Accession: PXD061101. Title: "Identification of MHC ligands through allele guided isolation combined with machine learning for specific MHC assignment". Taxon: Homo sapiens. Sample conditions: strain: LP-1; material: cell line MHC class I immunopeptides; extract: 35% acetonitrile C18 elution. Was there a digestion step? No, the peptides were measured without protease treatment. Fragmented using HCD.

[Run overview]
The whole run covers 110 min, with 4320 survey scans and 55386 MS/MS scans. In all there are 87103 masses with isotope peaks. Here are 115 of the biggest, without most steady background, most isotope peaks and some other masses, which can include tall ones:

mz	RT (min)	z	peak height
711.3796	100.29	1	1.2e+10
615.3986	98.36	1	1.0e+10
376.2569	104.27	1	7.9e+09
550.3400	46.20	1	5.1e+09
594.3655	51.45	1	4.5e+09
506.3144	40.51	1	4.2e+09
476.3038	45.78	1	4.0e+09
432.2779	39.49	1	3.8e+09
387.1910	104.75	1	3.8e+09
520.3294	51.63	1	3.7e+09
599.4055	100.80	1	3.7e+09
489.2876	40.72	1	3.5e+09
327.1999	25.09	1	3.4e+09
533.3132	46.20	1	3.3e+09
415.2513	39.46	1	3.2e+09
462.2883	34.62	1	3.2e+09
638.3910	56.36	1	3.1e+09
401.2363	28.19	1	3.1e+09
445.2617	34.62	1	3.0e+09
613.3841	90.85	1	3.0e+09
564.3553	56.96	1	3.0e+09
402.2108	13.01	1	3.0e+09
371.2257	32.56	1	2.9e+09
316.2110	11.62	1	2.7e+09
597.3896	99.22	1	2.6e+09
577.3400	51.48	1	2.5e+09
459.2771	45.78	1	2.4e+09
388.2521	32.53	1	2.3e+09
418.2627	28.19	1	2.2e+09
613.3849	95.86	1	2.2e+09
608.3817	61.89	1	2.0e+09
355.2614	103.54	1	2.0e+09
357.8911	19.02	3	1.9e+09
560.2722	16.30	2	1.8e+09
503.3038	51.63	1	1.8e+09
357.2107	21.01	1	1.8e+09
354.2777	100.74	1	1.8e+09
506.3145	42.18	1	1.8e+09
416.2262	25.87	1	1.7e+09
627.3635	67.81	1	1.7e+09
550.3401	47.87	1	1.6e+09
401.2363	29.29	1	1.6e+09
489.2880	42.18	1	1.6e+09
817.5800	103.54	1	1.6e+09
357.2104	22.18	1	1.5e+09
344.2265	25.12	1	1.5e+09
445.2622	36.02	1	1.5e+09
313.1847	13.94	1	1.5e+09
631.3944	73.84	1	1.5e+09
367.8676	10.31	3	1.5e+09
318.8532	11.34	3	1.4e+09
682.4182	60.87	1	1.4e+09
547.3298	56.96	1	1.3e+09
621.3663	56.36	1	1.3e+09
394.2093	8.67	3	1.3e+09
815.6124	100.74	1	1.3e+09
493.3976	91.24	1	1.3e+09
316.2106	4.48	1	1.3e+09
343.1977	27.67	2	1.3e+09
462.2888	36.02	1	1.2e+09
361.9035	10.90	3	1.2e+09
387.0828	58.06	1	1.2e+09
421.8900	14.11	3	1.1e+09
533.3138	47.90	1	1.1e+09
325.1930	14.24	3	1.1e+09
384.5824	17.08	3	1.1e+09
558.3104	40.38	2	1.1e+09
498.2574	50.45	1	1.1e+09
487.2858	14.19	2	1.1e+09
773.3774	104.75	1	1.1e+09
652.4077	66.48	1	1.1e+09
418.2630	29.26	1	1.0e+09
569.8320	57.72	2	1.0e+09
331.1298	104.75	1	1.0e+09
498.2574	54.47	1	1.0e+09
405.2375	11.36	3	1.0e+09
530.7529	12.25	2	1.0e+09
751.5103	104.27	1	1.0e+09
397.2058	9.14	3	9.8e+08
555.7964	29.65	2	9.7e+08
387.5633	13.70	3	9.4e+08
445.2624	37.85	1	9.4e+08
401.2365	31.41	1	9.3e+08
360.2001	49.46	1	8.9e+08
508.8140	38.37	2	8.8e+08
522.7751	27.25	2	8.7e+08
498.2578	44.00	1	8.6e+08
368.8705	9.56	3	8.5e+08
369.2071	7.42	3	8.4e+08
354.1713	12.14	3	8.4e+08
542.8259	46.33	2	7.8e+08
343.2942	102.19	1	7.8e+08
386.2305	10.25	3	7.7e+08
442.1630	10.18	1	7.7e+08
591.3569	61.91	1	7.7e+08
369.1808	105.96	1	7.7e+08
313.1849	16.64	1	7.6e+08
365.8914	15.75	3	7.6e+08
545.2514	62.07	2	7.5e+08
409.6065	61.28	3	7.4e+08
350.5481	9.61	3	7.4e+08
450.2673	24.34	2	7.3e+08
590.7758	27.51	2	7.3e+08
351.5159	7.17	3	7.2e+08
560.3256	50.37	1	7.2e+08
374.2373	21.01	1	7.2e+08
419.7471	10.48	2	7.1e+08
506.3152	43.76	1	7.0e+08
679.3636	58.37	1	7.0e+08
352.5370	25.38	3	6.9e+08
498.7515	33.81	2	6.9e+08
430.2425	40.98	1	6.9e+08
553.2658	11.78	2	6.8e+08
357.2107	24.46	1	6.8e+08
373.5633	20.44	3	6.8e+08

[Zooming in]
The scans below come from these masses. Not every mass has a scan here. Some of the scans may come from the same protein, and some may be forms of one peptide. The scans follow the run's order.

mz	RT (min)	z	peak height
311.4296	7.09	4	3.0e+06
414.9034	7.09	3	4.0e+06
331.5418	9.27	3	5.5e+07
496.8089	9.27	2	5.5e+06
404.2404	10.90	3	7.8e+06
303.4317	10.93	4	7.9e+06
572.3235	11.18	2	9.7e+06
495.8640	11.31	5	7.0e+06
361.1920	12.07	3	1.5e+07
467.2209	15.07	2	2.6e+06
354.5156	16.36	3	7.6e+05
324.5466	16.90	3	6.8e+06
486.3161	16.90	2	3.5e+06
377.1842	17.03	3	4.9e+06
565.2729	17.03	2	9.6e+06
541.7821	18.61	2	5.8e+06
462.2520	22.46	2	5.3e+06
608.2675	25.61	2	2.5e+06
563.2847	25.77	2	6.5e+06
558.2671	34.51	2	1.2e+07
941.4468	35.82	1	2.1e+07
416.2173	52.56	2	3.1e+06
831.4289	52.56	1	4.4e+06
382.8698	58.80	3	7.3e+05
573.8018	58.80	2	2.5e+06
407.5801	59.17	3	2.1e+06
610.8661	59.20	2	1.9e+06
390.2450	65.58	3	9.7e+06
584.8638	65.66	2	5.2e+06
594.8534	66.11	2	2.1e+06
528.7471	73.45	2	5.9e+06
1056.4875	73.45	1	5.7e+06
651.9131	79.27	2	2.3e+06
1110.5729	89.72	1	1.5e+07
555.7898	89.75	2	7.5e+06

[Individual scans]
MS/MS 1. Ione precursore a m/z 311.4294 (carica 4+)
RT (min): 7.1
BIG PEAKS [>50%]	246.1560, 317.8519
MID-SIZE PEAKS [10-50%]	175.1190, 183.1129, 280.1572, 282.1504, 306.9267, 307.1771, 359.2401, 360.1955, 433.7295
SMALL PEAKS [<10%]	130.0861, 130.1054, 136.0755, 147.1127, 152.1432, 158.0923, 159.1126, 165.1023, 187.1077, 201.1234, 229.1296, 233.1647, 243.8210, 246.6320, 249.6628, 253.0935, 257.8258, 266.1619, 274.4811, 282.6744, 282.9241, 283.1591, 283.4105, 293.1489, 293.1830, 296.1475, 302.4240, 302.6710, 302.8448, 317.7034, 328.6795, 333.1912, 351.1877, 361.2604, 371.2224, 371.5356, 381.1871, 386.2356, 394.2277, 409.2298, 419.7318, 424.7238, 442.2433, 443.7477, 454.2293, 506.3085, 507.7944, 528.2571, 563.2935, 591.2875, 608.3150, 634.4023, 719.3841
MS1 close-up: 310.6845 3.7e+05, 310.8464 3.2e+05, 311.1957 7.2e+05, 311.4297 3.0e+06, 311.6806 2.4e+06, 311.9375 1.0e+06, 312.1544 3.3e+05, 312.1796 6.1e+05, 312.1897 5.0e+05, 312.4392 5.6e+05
Interpretation: EVKDHKFIAR
Assignment confidence: confident, 99%
From: Protein kinase C alpha type (PRKCA, P17252)
Fragment assignments: 158.0923 y1-NH3; 175.1190 y1; 201.1234 a2; 229.1296 y2-NH3; 246.1560 y2; 253.0935 int(DH); 257.8258 y6(3+); 266.1619 int(HK); 296.1475 b5-H2O(2+); 306.9267 parent-H2O(4+); 307.1771 parent-H2O(4+)+i; 317.7034 y5(2+); 333.1912 b8(3+); 359.2401 y3; 360.1955 b6-H2O(2+); 381.1871 int(KDH); 386.2356 y6(2+); 433.7295 b7-H2O(2+); 443.7477 y7(2+); 454.2293 b4-H2O; 506.3085 y4; 507.7944 y8(2+); 528.2571 int(DHKF); 591.2875 b5-H2O; 634.4023 y5; 719.3841 b6-H2O

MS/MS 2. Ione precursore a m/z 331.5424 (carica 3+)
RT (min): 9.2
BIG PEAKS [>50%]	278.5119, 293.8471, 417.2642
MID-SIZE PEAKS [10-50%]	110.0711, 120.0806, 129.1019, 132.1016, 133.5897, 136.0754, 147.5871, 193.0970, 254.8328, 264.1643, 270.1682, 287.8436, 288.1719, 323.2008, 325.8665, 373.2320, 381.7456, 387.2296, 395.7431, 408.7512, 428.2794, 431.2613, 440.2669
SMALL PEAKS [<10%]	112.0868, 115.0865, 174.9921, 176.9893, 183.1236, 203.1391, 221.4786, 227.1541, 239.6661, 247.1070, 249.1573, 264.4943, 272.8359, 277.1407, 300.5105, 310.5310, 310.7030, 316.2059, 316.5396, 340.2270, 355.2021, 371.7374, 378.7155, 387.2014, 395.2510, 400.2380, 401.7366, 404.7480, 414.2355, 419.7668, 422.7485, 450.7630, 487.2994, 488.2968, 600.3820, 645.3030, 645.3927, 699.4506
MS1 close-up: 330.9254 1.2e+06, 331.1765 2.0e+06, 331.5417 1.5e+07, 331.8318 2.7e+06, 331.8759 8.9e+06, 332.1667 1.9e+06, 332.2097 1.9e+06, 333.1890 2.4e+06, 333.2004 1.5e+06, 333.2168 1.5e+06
Interpretation: HRVLRQAL
Assignment confidence: fairly confident, 95%
From: Protein DGCR6 (DGCR6, Q14129) (or a close relative)
Fragment assignments: 110.0711 immonium H; 112.0868 immonium R-NH3; 132.1016 y1; 147.5871 b2(2+); 203.1391 y2; 277.1407 b2-NH3; 323.2008 b5-NH3(2+); 325.8665 parent-NH3(3+); 387.2296 b6-NH3(2+); 395.7431 b6(2+); 419.7668 y7-NH3(2+); 422.7485 b7-NH3(2+); 428.2794 y7(2+); 431.2613 b7(2+); 487.2994 y4; 600.3820 y5; 645.3927 b5-NH3; 699.4506 y6

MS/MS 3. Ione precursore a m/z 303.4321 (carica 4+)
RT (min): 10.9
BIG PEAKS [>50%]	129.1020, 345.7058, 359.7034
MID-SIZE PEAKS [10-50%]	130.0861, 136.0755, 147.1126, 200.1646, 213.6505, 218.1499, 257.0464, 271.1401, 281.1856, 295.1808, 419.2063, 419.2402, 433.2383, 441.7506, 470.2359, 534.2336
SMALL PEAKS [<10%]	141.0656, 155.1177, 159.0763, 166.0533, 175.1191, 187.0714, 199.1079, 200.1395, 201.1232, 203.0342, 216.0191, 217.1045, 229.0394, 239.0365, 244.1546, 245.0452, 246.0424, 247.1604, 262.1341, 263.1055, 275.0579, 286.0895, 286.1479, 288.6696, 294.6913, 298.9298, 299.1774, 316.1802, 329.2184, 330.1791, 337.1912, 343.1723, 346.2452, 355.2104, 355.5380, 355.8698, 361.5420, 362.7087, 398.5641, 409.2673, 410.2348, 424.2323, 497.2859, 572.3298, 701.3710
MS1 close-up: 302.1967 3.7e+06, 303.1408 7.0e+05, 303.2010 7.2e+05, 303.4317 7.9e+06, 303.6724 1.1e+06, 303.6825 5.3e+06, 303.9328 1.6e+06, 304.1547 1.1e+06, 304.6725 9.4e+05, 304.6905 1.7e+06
Interpretation: RIRYEFKAK
Assignment confidence: confident, 99%
From: Carboxyl-terminal PDZ ligand of neuronal nitric oxide synthase protein (NOS1AP, O75052)
Fragment assignments: 129.1020 y1-H2O; 130.0861 y1-NH3; 136.0755 immonium Y; 147.1126 y1; 200.1395 y2-H2O; 201.1232 y2-NH3; 213.6505 b3(2+); 218.1499 y2; 247.1604 y4(2+); 295.1808 b4(2+); 298.9298 parent-H2O(4+); 299.1774 parent-NH3(4+); 329.2184 y3-NH3; 346.2452 y3; 355.5380 b8(3+); 355.8698 b8(3+)+i; 359.7034 b5(2+); 409.2673 b3-NH3; 424.2323 b6-H2O(2+); 433.2383 b6(2+); 497.2859 b7(2+); 572.3298 b4-NH3; 701.3710 b5-NH3

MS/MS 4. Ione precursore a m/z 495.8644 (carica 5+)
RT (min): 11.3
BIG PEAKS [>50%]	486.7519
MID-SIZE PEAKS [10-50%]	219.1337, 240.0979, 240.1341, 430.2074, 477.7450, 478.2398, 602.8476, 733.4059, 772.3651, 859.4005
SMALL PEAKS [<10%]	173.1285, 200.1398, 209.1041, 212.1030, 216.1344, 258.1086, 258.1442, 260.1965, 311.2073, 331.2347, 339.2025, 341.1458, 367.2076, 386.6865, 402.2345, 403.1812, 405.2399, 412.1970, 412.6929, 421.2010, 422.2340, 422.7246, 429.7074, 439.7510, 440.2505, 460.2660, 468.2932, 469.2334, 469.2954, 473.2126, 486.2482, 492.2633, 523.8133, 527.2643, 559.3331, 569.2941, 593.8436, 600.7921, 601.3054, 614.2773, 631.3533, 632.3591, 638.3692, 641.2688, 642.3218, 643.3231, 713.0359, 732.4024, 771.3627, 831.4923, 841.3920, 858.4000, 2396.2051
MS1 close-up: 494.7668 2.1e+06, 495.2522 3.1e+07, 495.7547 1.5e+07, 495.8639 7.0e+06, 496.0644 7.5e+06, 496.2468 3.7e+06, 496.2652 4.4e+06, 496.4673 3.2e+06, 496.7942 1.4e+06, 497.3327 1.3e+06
Interpretation: PAAVTESKEGTEASASKGLEKKEK
Assignment confidence: fairly confident, 90%
From: Signal peptide peptidase (HM13, Q8TCT9)
Fragment assignments: 240.1341 b3; 258.1442 y2-H2O; 311.2073 a4; 339.2025 b4; 402.2345 y11(3+); 440.2505 b5; 492.2633 parent-H2O(5+); 523.8133 y9(2+); 527.2643 b11-H2O(2+); 559.3331 y10(2+); 569.2941 b6; 593.8436 y11-H2O(2+); 600.7921 b12(2+); 602.8476 y11(2+); 638.3692 y12(2+); 713.0359 y20(3+); 831.4923 y7

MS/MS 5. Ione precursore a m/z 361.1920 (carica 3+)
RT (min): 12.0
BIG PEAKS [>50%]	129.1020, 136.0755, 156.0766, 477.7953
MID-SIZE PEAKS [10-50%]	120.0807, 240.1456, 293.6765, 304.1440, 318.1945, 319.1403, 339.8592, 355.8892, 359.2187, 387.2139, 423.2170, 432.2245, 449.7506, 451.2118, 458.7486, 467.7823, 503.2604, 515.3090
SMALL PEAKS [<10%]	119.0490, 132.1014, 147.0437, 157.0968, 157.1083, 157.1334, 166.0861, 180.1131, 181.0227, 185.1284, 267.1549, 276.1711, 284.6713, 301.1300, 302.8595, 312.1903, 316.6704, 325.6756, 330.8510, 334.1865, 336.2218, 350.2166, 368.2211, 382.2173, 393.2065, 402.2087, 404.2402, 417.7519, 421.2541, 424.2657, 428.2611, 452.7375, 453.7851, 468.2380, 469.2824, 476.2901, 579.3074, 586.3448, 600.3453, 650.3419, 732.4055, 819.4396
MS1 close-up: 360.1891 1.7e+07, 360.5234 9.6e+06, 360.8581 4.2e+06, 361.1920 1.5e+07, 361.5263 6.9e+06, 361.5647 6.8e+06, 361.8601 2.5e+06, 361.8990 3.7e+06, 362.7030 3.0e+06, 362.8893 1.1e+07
Interpretation: RM[Oxidation]FKAIYH
Assignment confidence: confident, 99%
From: Xylosyltransferase 1 (XYLT1, Q86Y38)
Fragment assignments: 120.0807 immonium F; 136.0755 immonium Y; 156.0766 y1; 240.1456 b2-CH4SO; 301.1300 y2-H2O; 304.1440 b2; 316.6704 b5-H2O(2+); 319.1403 y2; 325.6756 b5(2+); 339.8592 parent-CH4SO(3+); 382.2173 b6(2+); 387.2139 b3-CH4SO; 423.2170 a3; 432.2245 y3; 451.2118 b3; 476.2901 int(KAIY); 503.2604 y4; 515.3090 b4-CH4SO; 579.3074 b4; 586.3448 b5-CH4SO; 650.3419 b5

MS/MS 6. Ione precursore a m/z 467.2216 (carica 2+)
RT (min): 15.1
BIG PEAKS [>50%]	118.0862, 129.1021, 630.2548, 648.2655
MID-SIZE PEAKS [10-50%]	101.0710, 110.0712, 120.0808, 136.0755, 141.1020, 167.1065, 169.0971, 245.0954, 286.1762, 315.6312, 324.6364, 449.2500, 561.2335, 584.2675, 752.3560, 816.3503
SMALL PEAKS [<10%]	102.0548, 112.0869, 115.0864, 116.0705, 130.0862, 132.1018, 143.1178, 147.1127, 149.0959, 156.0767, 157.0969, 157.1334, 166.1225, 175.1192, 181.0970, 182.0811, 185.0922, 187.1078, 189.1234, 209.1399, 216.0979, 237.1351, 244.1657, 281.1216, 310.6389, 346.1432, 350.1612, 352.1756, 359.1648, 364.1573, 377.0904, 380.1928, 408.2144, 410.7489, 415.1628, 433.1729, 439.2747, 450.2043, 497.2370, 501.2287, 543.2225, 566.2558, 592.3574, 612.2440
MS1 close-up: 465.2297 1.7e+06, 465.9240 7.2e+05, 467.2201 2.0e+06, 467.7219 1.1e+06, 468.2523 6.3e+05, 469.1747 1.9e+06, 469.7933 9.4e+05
Interpretation: M[Oxidation]PTSQSPAV
Assignment confidence: confident, 99%
From: Transcription initiation factor TFIID subunit 9 (TAF9, Q16594)
Fragment assignments: 101.0710 immonium Q; 118.0862 y1; 141.1020 int(PA-CO); 157.0969 int(SP-CO); 169.0971 int(PA); 181.0970 b2-CH4SO; 185.0922 int(SP); 189.1234 y2; 216.0979 int(SQ); 245.0954 b2; 286.1762 y3; 346.1432 b3; 415.1628 b4-H2O; 433.1729 b4; 497.2370 b5-CH4SO; 501.2287 int(PTSQS); 543.2225 b5-H2O; 561.2335 b5; 584.2675 b6-CH4SO; 630.2548 b6-H2O; 648.2655 b6; 752.3560 b8-CH4SO; 816.3503 b8

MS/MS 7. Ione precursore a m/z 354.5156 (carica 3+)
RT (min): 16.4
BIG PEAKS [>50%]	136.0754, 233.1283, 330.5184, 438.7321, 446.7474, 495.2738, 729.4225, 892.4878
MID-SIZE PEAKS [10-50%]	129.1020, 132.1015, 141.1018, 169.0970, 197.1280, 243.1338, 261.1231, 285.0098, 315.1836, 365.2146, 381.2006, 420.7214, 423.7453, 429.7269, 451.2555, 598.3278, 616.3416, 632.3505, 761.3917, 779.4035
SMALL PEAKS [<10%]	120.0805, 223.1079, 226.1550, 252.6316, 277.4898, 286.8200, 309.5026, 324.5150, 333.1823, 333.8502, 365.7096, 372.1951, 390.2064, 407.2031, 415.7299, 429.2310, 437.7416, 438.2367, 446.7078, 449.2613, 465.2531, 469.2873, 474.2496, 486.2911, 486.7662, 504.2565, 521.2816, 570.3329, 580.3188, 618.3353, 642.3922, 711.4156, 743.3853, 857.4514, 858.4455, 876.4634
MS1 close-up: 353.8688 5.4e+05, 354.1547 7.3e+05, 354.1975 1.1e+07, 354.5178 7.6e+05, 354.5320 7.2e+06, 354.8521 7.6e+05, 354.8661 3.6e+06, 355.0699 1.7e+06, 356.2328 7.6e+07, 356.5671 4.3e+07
Interpretation: no confident match

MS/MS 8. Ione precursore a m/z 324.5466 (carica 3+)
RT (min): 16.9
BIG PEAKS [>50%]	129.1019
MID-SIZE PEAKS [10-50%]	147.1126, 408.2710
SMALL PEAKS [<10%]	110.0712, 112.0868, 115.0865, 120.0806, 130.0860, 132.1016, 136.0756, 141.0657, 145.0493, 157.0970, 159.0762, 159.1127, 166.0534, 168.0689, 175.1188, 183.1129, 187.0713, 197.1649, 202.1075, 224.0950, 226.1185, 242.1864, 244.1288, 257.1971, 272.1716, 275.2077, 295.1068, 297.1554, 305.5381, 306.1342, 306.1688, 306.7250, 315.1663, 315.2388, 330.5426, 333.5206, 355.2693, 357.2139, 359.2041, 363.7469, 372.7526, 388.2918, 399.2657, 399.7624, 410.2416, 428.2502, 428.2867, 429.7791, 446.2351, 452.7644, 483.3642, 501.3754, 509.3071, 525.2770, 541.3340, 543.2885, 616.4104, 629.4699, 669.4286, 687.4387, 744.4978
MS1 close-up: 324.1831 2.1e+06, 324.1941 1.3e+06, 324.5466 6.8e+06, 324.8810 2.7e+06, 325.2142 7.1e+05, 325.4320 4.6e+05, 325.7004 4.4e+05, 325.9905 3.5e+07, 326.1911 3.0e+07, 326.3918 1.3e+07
Interpretation: GVADKILKK
Assignment confidence: confident, 99%
From: N-myc-interactor (NMI, Q13287)
Fragment assignments: 129.1019 a2; 130.0860 y1-NH3; 147.1126 y1; 157.0970 b2; 159.0762 int(AD-CO); 187.0713 int(AD); 242.1864 int(KI); 244.1288 int(DK); 257.1971 y2-H2O; 275.2077 y2; 305.5381 y8(3+); 306.7250 y5-NH3(2+); 315.1663 int(ADK); 315.2388 y5(2+); 355.2693 int(KIL); 357.2139 int(DKI); 363.7469 y6-H2O(2+); 372.7526 y6(2+); 388.2918 y3; 399.2657 y7-H2O(2+); 408.2710 y7(2+); 428.2502 int(ADKI); 483.3642 y4-H2O; 501.3754 y4; 629.4699 y5; 744.4978 y6

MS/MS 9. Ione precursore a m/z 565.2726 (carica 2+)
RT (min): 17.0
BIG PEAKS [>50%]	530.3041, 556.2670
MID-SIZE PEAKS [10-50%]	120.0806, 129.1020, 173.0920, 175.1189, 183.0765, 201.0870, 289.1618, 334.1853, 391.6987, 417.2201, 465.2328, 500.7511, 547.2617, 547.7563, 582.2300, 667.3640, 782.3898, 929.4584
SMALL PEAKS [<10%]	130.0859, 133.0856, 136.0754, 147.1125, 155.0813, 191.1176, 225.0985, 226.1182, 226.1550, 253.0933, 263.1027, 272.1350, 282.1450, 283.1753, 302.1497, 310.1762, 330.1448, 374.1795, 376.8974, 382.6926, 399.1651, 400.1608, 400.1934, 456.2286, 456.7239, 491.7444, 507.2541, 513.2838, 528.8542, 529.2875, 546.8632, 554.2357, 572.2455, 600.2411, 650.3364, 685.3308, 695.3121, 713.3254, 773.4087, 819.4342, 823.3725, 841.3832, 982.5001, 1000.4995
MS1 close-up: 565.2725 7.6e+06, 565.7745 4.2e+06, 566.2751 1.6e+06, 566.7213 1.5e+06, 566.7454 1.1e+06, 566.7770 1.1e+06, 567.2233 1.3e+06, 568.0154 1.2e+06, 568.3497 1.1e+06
Interpretation: EAFDHLQNR
Assignment confidence: confident, 99%
From: Terminal nucleotidyltransferase 5C (TENT5C, Q5VWP2)
Fragment assignments: 120.0806 immonium F; 173.0920 a2; 175.1189 y1; 183.0765 b2-H2O; 201.0870 b2; 225.0985 int(DH-CO); 253.0933 int(DH); 263.1027 int(FD); 272.1350 y2-NH3; 289.1618 y2; 330.1448 b3-H2O; 334.1853 y5(2+); 382.6926 y6-H2O(2+); 391.6987 y6(2+); 400.1608 int(FDH); 400.1934 y3-NH3; 417.2201 y3; 456.2286 y7-H2O(2+); 456.7239 y7-NH3(2+); 465.2328 y7(2+); 491.7444 y8-H2O(2+); 500.7511 y8(2+); 530.3041 y4; 556.2670 parent-H2O(2+); 572.2455 a5; 582.2300 b5-H2O; 600.2411 b5; 650.3364 y5-NH3; 667.3640 y5; 685.3308 a6; 695.3121 b6-H2O; 713.3254 b6; 782.3898 y6; 823.3725 b7-H2O; 841.3832 b7; 929.4584 y7; 1000.4995 y8

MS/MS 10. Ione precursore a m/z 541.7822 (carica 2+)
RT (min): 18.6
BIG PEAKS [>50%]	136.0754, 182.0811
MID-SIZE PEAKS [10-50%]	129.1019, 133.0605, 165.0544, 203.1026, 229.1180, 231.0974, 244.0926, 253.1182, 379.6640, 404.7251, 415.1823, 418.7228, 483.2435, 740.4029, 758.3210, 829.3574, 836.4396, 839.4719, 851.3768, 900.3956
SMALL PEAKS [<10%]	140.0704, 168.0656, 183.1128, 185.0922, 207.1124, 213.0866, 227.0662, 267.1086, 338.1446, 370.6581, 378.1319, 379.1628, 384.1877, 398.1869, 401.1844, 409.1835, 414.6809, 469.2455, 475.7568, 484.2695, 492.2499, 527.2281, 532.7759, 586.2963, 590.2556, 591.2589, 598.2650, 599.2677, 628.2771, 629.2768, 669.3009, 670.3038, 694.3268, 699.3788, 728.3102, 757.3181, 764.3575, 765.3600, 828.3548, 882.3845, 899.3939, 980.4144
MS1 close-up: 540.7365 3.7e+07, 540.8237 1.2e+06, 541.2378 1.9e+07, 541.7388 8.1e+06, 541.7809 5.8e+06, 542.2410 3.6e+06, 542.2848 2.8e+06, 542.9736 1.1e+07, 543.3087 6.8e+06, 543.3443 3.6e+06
Interpretation: DQVSRLHEV
Assignment confidence: confident, 99%
From: Terminal nucleotidyltransferase 5C (TENT5C, Q5VWP2)
Fragment assignments: 227.0662 b2-NH3; 229.1180 y2-H2O; 244.0926 b2; 384.1877 y3; 418.7228 b7(2+); 475.7568 y8-NH3(2+); 483.2435 b8(2+); 484.2695 y8(2+); 532.7759 parent-H2O(2+); 586.2963 b5; 699.3788 b6; 740.4029 y6; 836.4396 b7; 839.4719 y7
Likely interfering peptide: TEM[Oxidation]IHEAAY (2+, m/z 540.74): 182.0811 y1; 231.0974 b2; 253.1182 y2; 378.1319 b3; 590.2556 y5; 628.2771 b5; 757.3181 b6; 828.3548 b7; 899.3939 b8

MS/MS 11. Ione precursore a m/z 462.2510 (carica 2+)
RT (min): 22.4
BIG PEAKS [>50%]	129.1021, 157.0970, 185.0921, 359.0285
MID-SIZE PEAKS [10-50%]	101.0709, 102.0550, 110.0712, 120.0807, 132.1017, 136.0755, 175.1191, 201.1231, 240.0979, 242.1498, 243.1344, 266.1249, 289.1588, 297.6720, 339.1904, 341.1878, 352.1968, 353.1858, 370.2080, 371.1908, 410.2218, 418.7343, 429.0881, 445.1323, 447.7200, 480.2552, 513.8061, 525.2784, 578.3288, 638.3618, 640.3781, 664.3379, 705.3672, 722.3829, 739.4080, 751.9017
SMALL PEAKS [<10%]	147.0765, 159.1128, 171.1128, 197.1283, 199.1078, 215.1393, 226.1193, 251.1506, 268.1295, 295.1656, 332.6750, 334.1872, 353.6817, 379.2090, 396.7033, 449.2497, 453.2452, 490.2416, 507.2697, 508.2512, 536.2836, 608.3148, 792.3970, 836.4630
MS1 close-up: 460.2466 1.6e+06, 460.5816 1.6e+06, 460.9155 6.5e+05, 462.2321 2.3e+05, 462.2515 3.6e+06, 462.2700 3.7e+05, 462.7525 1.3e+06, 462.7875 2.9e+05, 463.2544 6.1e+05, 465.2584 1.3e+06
Interpretation: SPTLHQQL
Assignment confidence: confident, 99%
From: TOX high mobility group box family member 2 (TOX2, Q96NM4)
Fragment assignments: 101.0709 immonium Q; 110.0712 immonium H; 132.1017 y1; 157.0970 a2; 171.1128 int(PT-CO); 185.0921 b2; 197.1283 int(TL-H2O); 199.1078 int(PT); 215.1393 int(TL); 242.1498 y2-H2O; 243.1344 y2-NH3; 251.1506 int(LH); 266.1249 int(HQ); 268.1295 b3-H2O; 332.6750 b6(2+); 334.1872 int(TLH-H2O); 352.1968 int(TLH); 370.2080 y6(2+); 371.1908 y3-NH3; 379.2090 int(LHQ); 396.7033 b7(2+); 410.2218 y7-NH3(2+); 418.7343 y7(2+); 449.2497 int(PTLH); 453.2452 parent-H2O(2+); 480.2552 int(TLHQ); 507.2697 y4-H2O; 508.2512 y4-NH3; 525.2784 y4; 536.2836 b5; 638.3618 y5; 664.3379 b6; 705.3672 int(PTLHQQ); 722.3829 y6-NH3; 739.4080 y6; 792.3970 b7; 836.4630 y7

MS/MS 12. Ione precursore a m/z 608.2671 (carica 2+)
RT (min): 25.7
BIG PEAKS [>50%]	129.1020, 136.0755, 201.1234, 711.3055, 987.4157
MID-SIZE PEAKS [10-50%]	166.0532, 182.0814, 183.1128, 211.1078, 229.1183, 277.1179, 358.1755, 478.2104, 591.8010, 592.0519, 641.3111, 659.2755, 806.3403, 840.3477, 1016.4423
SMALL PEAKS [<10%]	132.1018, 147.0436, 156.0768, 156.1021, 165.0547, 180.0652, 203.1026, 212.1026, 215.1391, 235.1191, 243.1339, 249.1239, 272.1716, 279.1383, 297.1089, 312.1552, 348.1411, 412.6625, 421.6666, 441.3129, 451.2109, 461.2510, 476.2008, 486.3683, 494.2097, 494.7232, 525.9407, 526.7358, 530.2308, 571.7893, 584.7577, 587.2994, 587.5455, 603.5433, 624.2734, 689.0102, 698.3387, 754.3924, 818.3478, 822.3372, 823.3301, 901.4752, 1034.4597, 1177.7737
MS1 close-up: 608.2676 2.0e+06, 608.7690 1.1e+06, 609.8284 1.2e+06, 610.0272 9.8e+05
Interpretation: EVFESRNGDY
Assignment confidence: confident, 99%
From: A-kinase anchor protein 3 (AKAP3, O75969)
Fragment assignments: 136.0755 immonium Y; 182.0814 y1; 201.1234 a2; 211.1078 b2-H2O; 229.1183 b2; 249.1239 int(FE-CO); 277.1179 int(FE); 297.1089 y2; 358.1755 b3-H2O; 451.2109 b8-H2O(2+); 494.2097 y8(2+); 624.2734 y5; 711.3055 y6; 822.3372 y7-H2O; 840.3477 y7; 987.4157 y8; 1016.4423 b9-H2O; 1034.4597 b9

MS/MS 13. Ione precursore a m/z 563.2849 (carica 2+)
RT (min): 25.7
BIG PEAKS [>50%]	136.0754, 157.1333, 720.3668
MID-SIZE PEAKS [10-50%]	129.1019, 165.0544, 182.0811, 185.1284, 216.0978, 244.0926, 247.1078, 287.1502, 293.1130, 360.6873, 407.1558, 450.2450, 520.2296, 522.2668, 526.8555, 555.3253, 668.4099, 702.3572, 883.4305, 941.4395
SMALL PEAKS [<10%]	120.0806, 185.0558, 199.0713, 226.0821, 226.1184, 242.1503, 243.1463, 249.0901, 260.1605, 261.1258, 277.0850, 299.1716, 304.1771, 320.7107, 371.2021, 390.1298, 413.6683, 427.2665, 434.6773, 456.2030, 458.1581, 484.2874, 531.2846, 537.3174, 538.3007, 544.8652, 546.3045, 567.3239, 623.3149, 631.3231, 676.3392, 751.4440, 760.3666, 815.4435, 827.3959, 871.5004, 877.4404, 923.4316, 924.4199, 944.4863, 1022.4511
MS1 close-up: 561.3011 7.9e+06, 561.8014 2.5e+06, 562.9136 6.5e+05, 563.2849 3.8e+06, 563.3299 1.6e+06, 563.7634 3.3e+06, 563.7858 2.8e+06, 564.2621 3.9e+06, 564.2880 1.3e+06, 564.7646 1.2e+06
Interpretation: ALNKQIM[Oxidation]EY
Assignment confidence: confident, 99%
From: Putative ribosome-binding factor A, mitochondrial (RBFA, Q8N0V3)
Fragment assignments: 136.0754 immonium Y; 157.1333 a2; 182.0811 y1; 185.1284 b2; 293.1130 y2-H2O; 299.1716 b3; 371.2021 int(NKQ); 427.2665 b4; 458.1581 y3; 484.2874 int(LNKQ); 531.2846 parent-CH4SO(2+); 537.3174 b5-H2O; 538.3007 b5-NH3; 555.3253 b5; 668.4099 b6; 751.4440 b7-CH4SO; 815.4435 b7; 827.3959 y6; 877.4404 y7-CH4SO; 923.4316 y7-H2O; 924.4199 y7-NH3; 941.4395 y7; 944.4863 b8

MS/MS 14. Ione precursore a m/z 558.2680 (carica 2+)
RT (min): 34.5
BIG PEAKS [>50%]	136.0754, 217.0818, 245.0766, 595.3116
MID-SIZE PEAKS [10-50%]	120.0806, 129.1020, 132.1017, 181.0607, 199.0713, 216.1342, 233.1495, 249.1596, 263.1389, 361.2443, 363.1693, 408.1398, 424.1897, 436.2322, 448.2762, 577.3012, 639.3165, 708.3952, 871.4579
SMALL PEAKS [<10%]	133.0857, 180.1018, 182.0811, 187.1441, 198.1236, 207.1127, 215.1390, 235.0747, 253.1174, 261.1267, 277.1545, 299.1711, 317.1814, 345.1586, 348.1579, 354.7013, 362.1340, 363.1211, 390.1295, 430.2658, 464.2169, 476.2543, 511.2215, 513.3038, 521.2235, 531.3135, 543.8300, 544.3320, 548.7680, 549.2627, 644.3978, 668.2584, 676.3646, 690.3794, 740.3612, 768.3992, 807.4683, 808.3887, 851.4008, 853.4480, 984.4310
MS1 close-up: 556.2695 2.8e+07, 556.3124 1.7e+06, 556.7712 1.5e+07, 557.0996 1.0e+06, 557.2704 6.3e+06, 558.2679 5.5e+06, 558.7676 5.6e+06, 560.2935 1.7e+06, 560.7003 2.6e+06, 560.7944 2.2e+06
Interpretation: DEYIM[Oxidation]SKTL
Assignment confidence: confident, 99%
From: Serine/threonine-protein kinase Chk2 (CHEK2, O96017)
Fragment assignments: 132.1017 y1; 136.0754 immonium Y; 198.1236 int(SK-H2O); 215.1390 y2-H2O; 216.1342 int(SK); 217.0818 a2; 233.1495 y2; 235.0747 int(M[Oxidation]S); 245.0766 b2; 249.1596 int(YI-CO); 261.1267 int(IM[Oxidation]); 277.1545 int(YI); 299.1711 int(SKT-H2O); 317.1814 int(SKT); 345.1586 int(M[Oxidation]SK-H2O); 348.1579 int(IM[Oxidation]S); 354.7013 y6(2+); 361.2443 y3; 363.1693 int(M[Oxidation]SK); 390.1295 b3-H2O; 408.1398 b3; 424.1897 int(YIM[Oxidation]); 430.2658 y4-H2O; 436.2322 y7(2+); 448.2762 y4; 464.2169 int(M[Oxidation]SKT); 476.2543 int(IM[Oxidation]SK); 511.2215 int(YIM[Oxidation]S); 521.2235 b4; 531.3135 y5-CH4SO; 549.2627 parent-H2O(2+); 577.3012 y5-H2O; 595.3116 y5; 644.3978 y6-CH4SO; 668.2584 b5; 690.3794 y6-H2O; 708.3952 y6; 853.4480 y7-H2O; 871.4579 y7; 984.4310 b8

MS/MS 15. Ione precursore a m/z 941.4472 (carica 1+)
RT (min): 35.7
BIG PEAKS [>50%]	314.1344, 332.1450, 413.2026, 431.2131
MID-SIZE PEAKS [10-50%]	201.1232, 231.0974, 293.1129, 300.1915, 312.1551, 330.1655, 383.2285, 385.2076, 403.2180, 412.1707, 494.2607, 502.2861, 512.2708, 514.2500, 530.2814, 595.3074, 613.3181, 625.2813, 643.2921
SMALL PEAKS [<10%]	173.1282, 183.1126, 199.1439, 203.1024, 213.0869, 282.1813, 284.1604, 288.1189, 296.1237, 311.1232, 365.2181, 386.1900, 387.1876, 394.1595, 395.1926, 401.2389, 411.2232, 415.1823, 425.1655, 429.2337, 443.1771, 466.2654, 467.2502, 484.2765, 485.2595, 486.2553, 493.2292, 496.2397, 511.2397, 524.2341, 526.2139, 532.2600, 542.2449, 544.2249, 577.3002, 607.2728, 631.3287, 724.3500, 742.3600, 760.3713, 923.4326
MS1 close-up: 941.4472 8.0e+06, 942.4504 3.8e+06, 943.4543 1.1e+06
Interpretation: TETVVTEY
Assignment confidence: confident, 99%
From: Eukaryotic translation initiation factor 4 gamma 2 (EIF4G2, P78344)
Fragment assignments: 173.1282 int(TV-CO); 183.1126 int(TV-H2O); 199.1439 int(VV); 201.1232 int(TV); 203.1024 a2; 231.0974 b2; 282.1813 int(TVV-H2O); 293.1129 y2-H2O; 300.1915 int(TVV); 311.1232 y2; 312.1551 int(ETV-H2O); 330.1655 int(ETV); 332.1450 b3; 394.1595 y3-H2O; 401.2389 int(TVVT); 403.2180 a4; 412.1707 y3; 413.2026 b4-H2O; 429.2337 int(ETVV); 431.2131 b4; 493.2292 y4-H2O; 502.2861 a5; 511.2397 y4; 512.2708 b5-H2O; 530.2814 b5; 613.3181 b6-H2O; 631.3287 b6; 742.3600 b7-H2O; 760.3713 b7; 923.4326 parent-H2O

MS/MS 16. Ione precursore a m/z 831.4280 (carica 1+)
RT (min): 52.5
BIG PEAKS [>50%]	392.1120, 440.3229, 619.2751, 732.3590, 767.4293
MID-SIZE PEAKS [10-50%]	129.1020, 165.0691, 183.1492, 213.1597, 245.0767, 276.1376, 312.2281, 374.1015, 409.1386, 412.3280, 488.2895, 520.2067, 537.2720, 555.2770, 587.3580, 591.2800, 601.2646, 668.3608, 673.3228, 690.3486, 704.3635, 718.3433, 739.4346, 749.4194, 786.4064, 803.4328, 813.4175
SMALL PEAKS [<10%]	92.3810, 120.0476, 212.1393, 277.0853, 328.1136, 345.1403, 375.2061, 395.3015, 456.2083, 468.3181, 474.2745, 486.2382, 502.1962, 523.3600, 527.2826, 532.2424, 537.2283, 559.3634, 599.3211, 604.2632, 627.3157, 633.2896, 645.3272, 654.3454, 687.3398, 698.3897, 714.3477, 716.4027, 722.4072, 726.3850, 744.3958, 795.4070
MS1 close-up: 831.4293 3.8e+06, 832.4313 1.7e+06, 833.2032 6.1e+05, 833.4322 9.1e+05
Interpretation: LVVDPCSV
Assignment confidence: fairly confident, 90%
From: Cell surface hyaluronidase CEMIP2 (CEMIP2, Q9UHN6)
Fragment assignments: 213.1597 b2; 312.2281 b3; 502.1962 y5-H2O; 520.2067 y5; 599.3211 a6; 601.2646 y6-H2O; 619.2751 y6; 627.3157 b6; 714.3477 b7; 718.3433 y7; 813.4175 parent-H2O

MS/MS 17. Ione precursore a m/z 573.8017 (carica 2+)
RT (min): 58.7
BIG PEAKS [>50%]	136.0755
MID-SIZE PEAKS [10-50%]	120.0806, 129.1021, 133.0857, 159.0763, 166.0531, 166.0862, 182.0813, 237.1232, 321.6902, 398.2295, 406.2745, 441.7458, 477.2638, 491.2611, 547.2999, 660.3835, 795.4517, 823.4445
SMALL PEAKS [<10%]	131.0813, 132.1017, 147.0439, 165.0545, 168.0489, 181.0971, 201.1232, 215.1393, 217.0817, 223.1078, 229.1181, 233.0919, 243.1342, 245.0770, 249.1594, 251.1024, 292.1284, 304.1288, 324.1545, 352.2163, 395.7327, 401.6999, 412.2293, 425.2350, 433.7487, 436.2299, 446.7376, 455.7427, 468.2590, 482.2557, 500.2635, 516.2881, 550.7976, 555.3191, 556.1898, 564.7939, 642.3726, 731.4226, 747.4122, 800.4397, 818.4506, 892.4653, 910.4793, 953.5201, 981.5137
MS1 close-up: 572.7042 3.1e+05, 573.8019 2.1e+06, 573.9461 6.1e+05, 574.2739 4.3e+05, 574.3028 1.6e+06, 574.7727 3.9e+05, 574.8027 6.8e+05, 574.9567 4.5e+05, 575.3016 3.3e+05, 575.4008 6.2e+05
Interpretation: DRFKLYSAF
Assignment confidence: confident, 99%
From: Rho guanine nucleotide exchange factor TIAM1 (TIAM1, Q13009)
Fragment assignments: 120.0806 immonium F; 131.0813 int(SA-CO); 136.0755 immonium Y; 159.0763 int(SA); 166.0862 y1; 223.1078 int(YS-CO); 233.0919 int(YS-H2O); 237.1232 y2; 251.1024 int(YS); 321.6902 b5-H2O(2+); 324.1545 y3; 412.2293 b6(2+); 446.7376 b7-H2O(2+); 455.7427 b7(2+); 482.2557 b8-H2O(2+); 491.2611 b8(2+); 516.2881 y8(2+); 547.2999 b4; 564.7939 parent-H2O(2+); 642.3726 b5-H2O; 660.3835 b5; 795.4517 a6; 823.4445 b6; 892.4653 b7-H2O; 910.4793 b7; 953.5201 a8; 981.5137 b8

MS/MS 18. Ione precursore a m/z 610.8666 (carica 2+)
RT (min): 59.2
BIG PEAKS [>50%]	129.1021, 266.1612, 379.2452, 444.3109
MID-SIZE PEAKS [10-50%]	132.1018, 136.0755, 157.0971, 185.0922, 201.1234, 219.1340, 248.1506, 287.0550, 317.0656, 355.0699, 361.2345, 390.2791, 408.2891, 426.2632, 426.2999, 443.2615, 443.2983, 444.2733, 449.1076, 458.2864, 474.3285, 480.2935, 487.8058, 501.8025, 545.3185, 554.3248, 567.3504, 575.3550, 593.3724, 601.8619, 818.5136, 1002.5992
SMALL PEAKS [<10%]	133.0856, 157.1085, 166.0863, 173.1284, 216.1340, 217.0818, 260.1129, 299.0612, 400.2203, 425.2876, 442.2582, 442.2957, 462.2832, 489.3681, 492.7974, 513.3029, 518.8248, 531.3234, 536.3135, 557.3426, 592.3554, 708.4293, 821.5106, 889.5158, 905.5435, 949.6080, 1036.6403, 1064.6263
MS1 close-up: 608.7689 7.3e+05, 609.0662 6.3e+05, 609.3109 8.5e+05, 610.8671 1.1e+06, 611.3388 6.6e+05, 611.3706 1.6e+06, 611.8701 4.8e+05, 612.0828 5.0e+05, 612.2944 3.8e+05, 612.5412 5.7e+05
Interpretation: SPSKIKTFLSL
Assignment confidence: confident, 99%
From: Dol-P-Glc:Glc(2)Man(9)GlcNAc(2)-PP-Dol alpha-1,2-glucosyltransferase (ALG10, Q5BKT4) (or a close relative)
Fragment assignments: 132.1018 y1; 157.0971 a2; 185.0922 b2; 201.1234 y2-H2O; 219.1340 y2; 248.1506 b5-H2O(2+); 400.2203 b4; 492.7974 b9-H2O(2+); 501.8025 b9(2+); 513.3029 b5; 518.8248 y9(2+); 536.3135 b10-H2O(2+); 545.3185 b10(2+); 567.3504 y10(2+); 601.8619 parent-H2O(2+); 708.4293 y6; 821.5106 y7; 889.5158 b8; 949.6080 y8; 1002.5992 b9; 1036.6403 y9

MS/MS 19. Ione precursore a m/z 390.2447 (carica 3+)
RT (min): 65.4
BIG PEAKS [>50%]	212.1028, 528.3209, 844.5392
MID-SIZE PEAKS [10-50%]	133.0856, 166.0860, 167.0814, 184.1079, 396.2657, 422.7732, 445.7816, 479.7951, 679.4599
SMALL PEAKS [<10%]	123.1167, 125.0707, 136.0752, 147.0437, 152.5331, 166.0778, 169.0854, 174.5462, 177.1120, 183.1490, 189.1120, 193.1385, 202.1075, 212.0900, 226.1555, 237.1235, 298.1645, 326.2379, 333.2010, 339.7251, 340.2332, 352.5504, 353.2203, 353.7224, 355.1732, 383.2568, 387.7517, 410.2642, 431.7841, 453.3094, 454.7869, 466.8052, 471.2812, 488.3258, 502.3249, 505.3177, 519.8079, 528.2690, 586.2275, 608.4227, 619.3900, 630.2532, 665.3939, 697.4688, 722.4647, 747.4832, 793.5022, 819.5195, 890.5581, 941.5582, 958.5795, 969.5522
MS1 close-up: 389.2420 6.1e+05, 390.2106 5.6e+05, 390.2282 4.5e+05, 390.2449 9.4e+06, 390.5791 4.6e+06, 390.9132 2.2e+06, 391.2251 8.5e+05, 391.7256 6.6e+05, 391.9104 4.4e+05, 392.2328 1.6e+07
Interpretation: LPNPKRLLAF
Assignment confidence: confident, 99%
From: Rho guanine nucleotide exchange factor TIAM1 (TIAM1, Q13009)
Fragment assignments: 166.0860 y1; 183.1490 a2; 184.1079 int(PN-CO); 212.1028 int(PN); 226.1555 int(PK); 237.1235 y2; 352.5504 y9(3+); 353.7224 b6(2+); 410.2642 b7(2+); 422.7732 y7(2+); 466.8052 b8(2+); 471.2812 y8-NH3(2+); 479.7951 y8(2+); 502.3249 b9(2+); 519.8079 y9-NH3(2+); 528.3209 y9(2+); 608.4227 int(PKRLL); 619.3900 y5; 679.4599 int(PKRLLA); 747.4832 y6; 819.5195 b7; 844.5392 y7; 941.5582 y8-NH3; 958.5795 y8

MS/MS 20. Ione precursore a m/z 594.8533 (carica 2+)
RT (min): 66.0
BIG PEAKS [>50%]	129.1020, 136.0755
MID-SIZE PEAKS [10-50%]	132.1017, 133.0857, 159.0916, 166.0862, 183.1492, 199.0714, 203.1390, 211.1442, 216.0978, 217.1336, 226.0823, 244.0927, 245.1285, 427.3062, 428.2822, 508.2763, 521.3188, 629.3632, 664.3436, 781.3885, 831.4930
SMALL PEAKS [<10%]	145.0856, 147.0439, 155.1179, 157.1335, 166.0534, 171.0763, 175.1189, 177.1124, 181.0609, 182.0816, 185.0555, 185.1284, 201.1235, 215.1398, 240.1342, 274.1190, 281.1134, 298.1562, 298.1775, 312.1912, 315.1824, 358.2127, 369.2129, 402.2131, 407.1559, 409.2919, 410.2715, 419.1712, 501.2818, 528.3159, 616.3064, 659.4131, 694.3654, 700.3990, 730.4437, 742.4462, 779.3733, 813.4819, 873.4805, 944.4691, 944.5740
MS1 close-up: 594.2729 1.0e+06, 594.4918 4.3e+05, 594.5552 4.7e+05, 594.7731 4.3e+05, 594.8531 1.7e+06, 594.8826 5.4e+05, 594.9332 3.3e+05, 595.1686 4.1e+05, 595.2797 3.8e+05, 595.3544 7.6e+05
Interpretation: FPITASQKIAL
Assignment confidence: confident, 99%
From: Shieldin complex subunit 2 (SHLD2, Q86V20)
Fragment assignments: 132.1017 y1; 185.1284 y2-H2O; 203.1390 y2; 217.1336 a2; 245.1285 b2; 358.2127 b3; 521.3188 y10(2+); 659.4131 y6; 730.4437 y7; 813.4819 y8-H2O; 831.4930 y8; 873.4805 b8; 944.5740 y9

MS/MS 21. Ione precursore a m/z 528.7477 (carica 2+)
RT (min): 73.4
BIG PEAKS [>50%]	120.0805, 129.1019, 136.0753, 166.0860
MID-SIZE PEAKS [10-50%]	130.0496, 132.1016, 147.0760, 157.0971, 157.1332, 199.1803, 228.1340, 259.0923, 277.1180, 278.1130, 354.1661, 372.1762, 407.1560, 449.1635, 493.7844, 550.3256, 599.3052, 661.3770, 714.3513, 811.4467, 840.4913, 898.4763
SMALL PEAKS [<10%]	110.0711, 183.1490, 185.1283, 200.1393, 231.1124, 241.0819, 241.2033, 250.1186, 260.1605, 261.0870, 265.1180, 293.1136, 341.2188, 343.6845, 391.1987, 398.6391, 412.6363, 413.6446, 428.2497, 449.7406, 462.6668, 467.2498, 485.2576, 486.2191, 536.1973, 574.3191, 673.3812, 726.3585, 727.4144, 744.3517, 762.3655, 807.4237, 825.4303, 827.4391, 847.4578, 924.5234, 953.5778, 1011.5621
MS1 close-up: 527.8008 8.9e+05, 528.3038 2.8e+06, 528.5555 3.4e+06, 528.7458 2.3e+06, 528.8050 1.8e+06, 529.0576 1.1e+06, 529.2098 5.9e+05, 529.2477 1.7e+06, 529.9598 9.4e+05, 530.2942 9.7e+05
Interpretation: EEIINYEF
Assignment confidence: confident, 99%
From: Signal peptide peptidase (HM13, Q8TCT9)
Fragment assignments: 120.0805 immonium F; 136.0753 immonium Y; 166.0860 y1; 200.1393 int(IN-CO); 228.1340 int(IN); 241.0819 b2-H2O; 250.1186 int(NY-CO); 259.0923 b2; 265.1180 int(YE-CO); 277.1180 y2-H2O; 278.1130 int(NY); 293.1136 int(YE); 341.2188 int(IIN); 354.1661 b3-H2O; 372.1762 b3; 391.1987 int(INY); 407.1560 int(NYE); 467.2498 b4-H2O; 485.2576 b4; 599.3052 b5; 744.3517 b6-H2O; 762.3655 b6

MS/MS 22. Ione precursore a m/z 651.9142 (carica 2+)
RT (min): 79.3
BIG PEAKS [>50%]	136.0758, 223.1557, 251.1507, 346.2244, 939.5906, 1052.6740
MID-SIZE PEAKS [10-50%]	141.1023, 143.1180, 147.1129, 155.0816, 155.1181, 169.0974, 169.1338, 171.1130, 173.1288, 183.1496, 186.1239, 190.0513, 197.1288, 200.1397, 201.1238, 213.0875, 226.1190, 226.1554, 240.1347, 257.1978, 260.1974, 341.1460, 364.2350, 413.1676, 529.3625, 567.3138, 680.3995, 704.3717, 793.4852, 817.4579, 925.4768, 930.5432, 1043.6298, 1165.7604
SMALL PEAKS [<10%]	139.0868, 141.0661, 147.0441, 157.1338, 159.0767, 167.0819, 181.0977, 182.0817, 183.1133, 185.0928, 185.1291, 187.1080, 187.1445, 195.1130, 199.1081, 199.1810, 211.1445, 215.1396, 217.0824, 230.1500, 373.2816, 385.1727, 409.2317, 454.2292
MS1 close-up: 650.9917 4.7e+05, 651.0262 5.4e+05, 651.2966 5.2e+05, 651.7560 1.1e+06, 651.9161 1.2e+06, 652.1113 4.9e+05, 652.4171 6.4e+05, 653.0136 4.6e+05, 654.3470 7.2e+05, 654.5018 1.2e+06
Interpretation: HLLPQDLLLLK
Assignment confidence: fairly confident, 90%
From: Glycerol-3-phosphate acyltransferase 2, mitochondrial (GPAT2, Q6NUI2)
Fragment assignments: 147.1129 y1; 183.1496 int(LP-CO); 211.1445 int(LP); 223.1557 a2; 226.1190 int(PQ); 251.1507 b2; 260.1974 y2; 341.1460 int(PQD); 346.2244 b3-H2O; 364.2350 b3; 373.2816 y3; 409.2317 b7(2+); 454.2292 int(LPQD); 567.3138 int(PQDLL); 680.3995 int(PQDLLL); 704.3717 b6; 817.4579 b7; 930.5432 b8; 939.5906 y8; 1043.6298 b9; 1052.6740 y9; 1165.7604 y10

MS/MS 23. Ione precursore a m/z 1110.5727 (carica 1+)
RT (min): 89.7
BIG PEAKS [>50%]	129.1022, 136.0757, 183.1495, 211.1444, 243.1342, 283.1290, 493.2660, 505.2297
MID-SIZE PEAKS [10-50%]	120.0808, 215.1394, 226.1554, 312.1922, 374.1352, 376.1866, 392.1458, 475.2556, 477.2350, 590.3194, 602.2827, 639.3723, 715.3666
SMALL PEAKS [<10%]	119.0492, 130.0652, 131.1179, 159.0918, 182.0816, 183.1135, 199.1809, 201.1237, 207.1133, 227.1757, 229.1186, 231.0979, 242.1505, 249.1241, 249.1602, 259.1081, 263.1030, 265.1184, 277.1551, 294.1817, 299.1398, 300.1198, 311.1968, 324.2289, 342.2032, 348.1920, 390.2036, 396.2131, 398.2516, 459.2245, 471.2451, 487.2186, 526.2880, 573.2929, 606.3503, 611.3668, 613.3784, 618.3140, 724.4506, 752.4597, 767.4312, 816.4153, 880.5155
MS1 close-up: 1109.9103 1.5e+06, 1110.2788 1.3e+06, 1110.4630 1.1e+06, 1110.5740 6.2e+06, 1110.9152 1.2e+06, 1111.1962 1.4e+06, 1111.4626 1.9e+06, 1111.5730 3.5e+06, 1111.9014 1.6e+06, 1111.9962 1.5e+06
Interpretation: IEFDIPITY
Assignment confidence: confident, 99%
From: Ubiquitin-fold modifier-conjugating enzyme 1 (UFC1, Q9Y3C8)
Fragment assignments: 120.0808 immonium F; 136.0757 immonium Y; 182.0816 y1; 183.1495 int(IP-CO); 201.1237 int(DI-CO); 211.1444 int(IP); 215.1394 a2; 229.1186 int(DI); 243.1342 b2; 263.1030 int(FD); 265.1184 y2-H2O; 283.1290 y2; 294.1817 int(PIT-H2O); 312.1922 int(PIT); 324.2289 int(IPI); 374.1352 int(EFD-H2O); 376.1866 int(FDI); 390.2036 b3; 392.1458 int(EFD); 396.2131 y3; 475.2556 y4-H2O; 477.2350 a4; 487.2186 b4-H2O; 493.2660 y4; 505.2297 b4; 590.3194 a5; 606.3503 y5; 618.3140 b5; 715.3666 b6

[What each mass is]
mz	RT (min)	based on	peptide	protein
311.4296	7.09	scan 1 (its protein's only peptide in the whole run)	EVKDHKFIAR	PRKCA (rests on one peptide)
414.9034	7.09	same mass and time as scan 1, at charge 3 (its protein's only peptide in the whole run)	EVKDHKFIAR	PRKCA (rests on one peptide)
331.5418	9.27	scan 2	HRVLRQAL	DGCR6 (or a close relative)
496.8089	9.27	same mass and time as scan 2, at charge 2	HRVLRQAL	DGCR6 (or a close relative)
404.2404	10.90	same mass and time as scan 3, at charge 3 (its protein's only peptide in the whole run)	RIRYEFKAK	NOS1AP (rests on one peptide)
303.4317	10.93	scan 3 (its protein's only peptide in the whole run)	RIRYEFKAK	NOS1AP (rests on one peptide)
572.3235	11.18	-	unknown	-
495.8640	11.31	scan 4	PAAVTESKEGTEASASKGLEKKEK	HM13
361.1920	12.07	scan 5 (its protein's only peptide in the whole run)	RM[Oxidation]FKAIYH	XYLT1 (rests on one peptide)
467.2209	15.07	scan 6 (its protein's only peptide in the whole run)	M[Oxidation]PTSQSPAV	TAF9 (rests on one peptide)
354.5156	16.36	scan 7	unknown	-
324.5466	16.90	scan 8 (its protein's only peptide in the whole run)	GVADKILKK	NMI (rests on one peptide)
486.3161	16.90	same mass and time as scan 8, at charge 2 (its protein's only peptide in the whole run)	GVADKILKK	NMI (rests on one peptide)
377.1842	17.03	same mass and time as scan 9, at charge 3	EAFDHLQNR	TENT5C
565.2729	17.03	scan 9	EAFDHLQNR	TENT5C
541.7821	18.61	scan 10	DQVSRLHEV	TENT5C
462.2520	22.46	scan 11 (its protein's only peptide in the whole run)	SPTLHQQL	TOX2 (rests on one peptide)
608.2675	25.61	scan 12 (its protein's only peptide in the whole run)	EVFESRNGDY	AKAP3 (rests on one peptide)
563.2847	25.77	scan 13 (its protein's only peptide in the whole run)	ALNKQIM[Oxidation]EY	RBFA (rests on one peptide)
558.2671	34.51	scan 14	DEYIM[Oxidation]SKTL	CHEK2
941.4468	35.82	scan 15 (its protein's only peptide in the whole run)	TETVVTEY	EIF4G2 (rests on one peptide)
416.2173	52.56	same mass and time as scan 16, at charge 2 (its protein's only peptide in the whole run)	LVVDPCSV	CEMIP2 (rests on one peptide)
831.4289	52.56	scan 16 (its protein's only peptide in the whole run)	LVVDPCSV	CEMIP2 (rests on one peptide)
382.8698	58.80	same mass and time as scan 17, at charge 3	DRFKLYSAF	TIAM1
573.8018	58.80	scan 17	DRFKLYSAF	TIAM1
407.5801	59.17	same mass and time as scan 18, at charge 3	SPSKIKTFLSL	ALG10 (or a close relative)
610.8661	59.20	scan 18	SPSKIKTFLSL	ALG10 (or a close relative)
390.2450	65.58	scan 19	LPNPKRLLAF	TIAM1
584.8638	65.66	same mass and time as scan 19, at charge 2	LPNPKRLLAF	TIAM1
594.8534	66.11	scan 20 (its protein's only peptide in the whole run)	FPITASQKIAL	SHLD2 (rests on one peptide)
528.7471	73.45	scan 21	EEIINYEF	HM13
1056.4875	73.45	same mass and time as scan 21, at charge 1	EEIINYEF	HM13
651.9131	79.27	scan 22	HLLPQDLLLLK	GPAT2
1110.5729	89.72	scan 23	IEFDIPITY	UFC1
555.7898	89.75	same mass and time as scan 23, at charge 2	IEFDIPITY	UFC1

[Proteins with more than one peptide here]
- Scans 4 and 21: 2 peptides of Signal peptide peptidase (HM13, Q8TCT9). These scans cover residues 151-158 and 354-377 of its 377 residues.
- Scans 9 and 10: 2 peptides of Terminal nucleotidyltransferase 5C (TENT5C, Q5VWP2). These scans cover residues 20-28 and 221-229 of its 391 residues.
- Scans 17 and 19: 2 peptides of Rho guanine nucleotide exchange factor TIAM1 (TIAM1, Q13009). These scans cover residues 633-642 and 1137-1145 of its 1591 residues.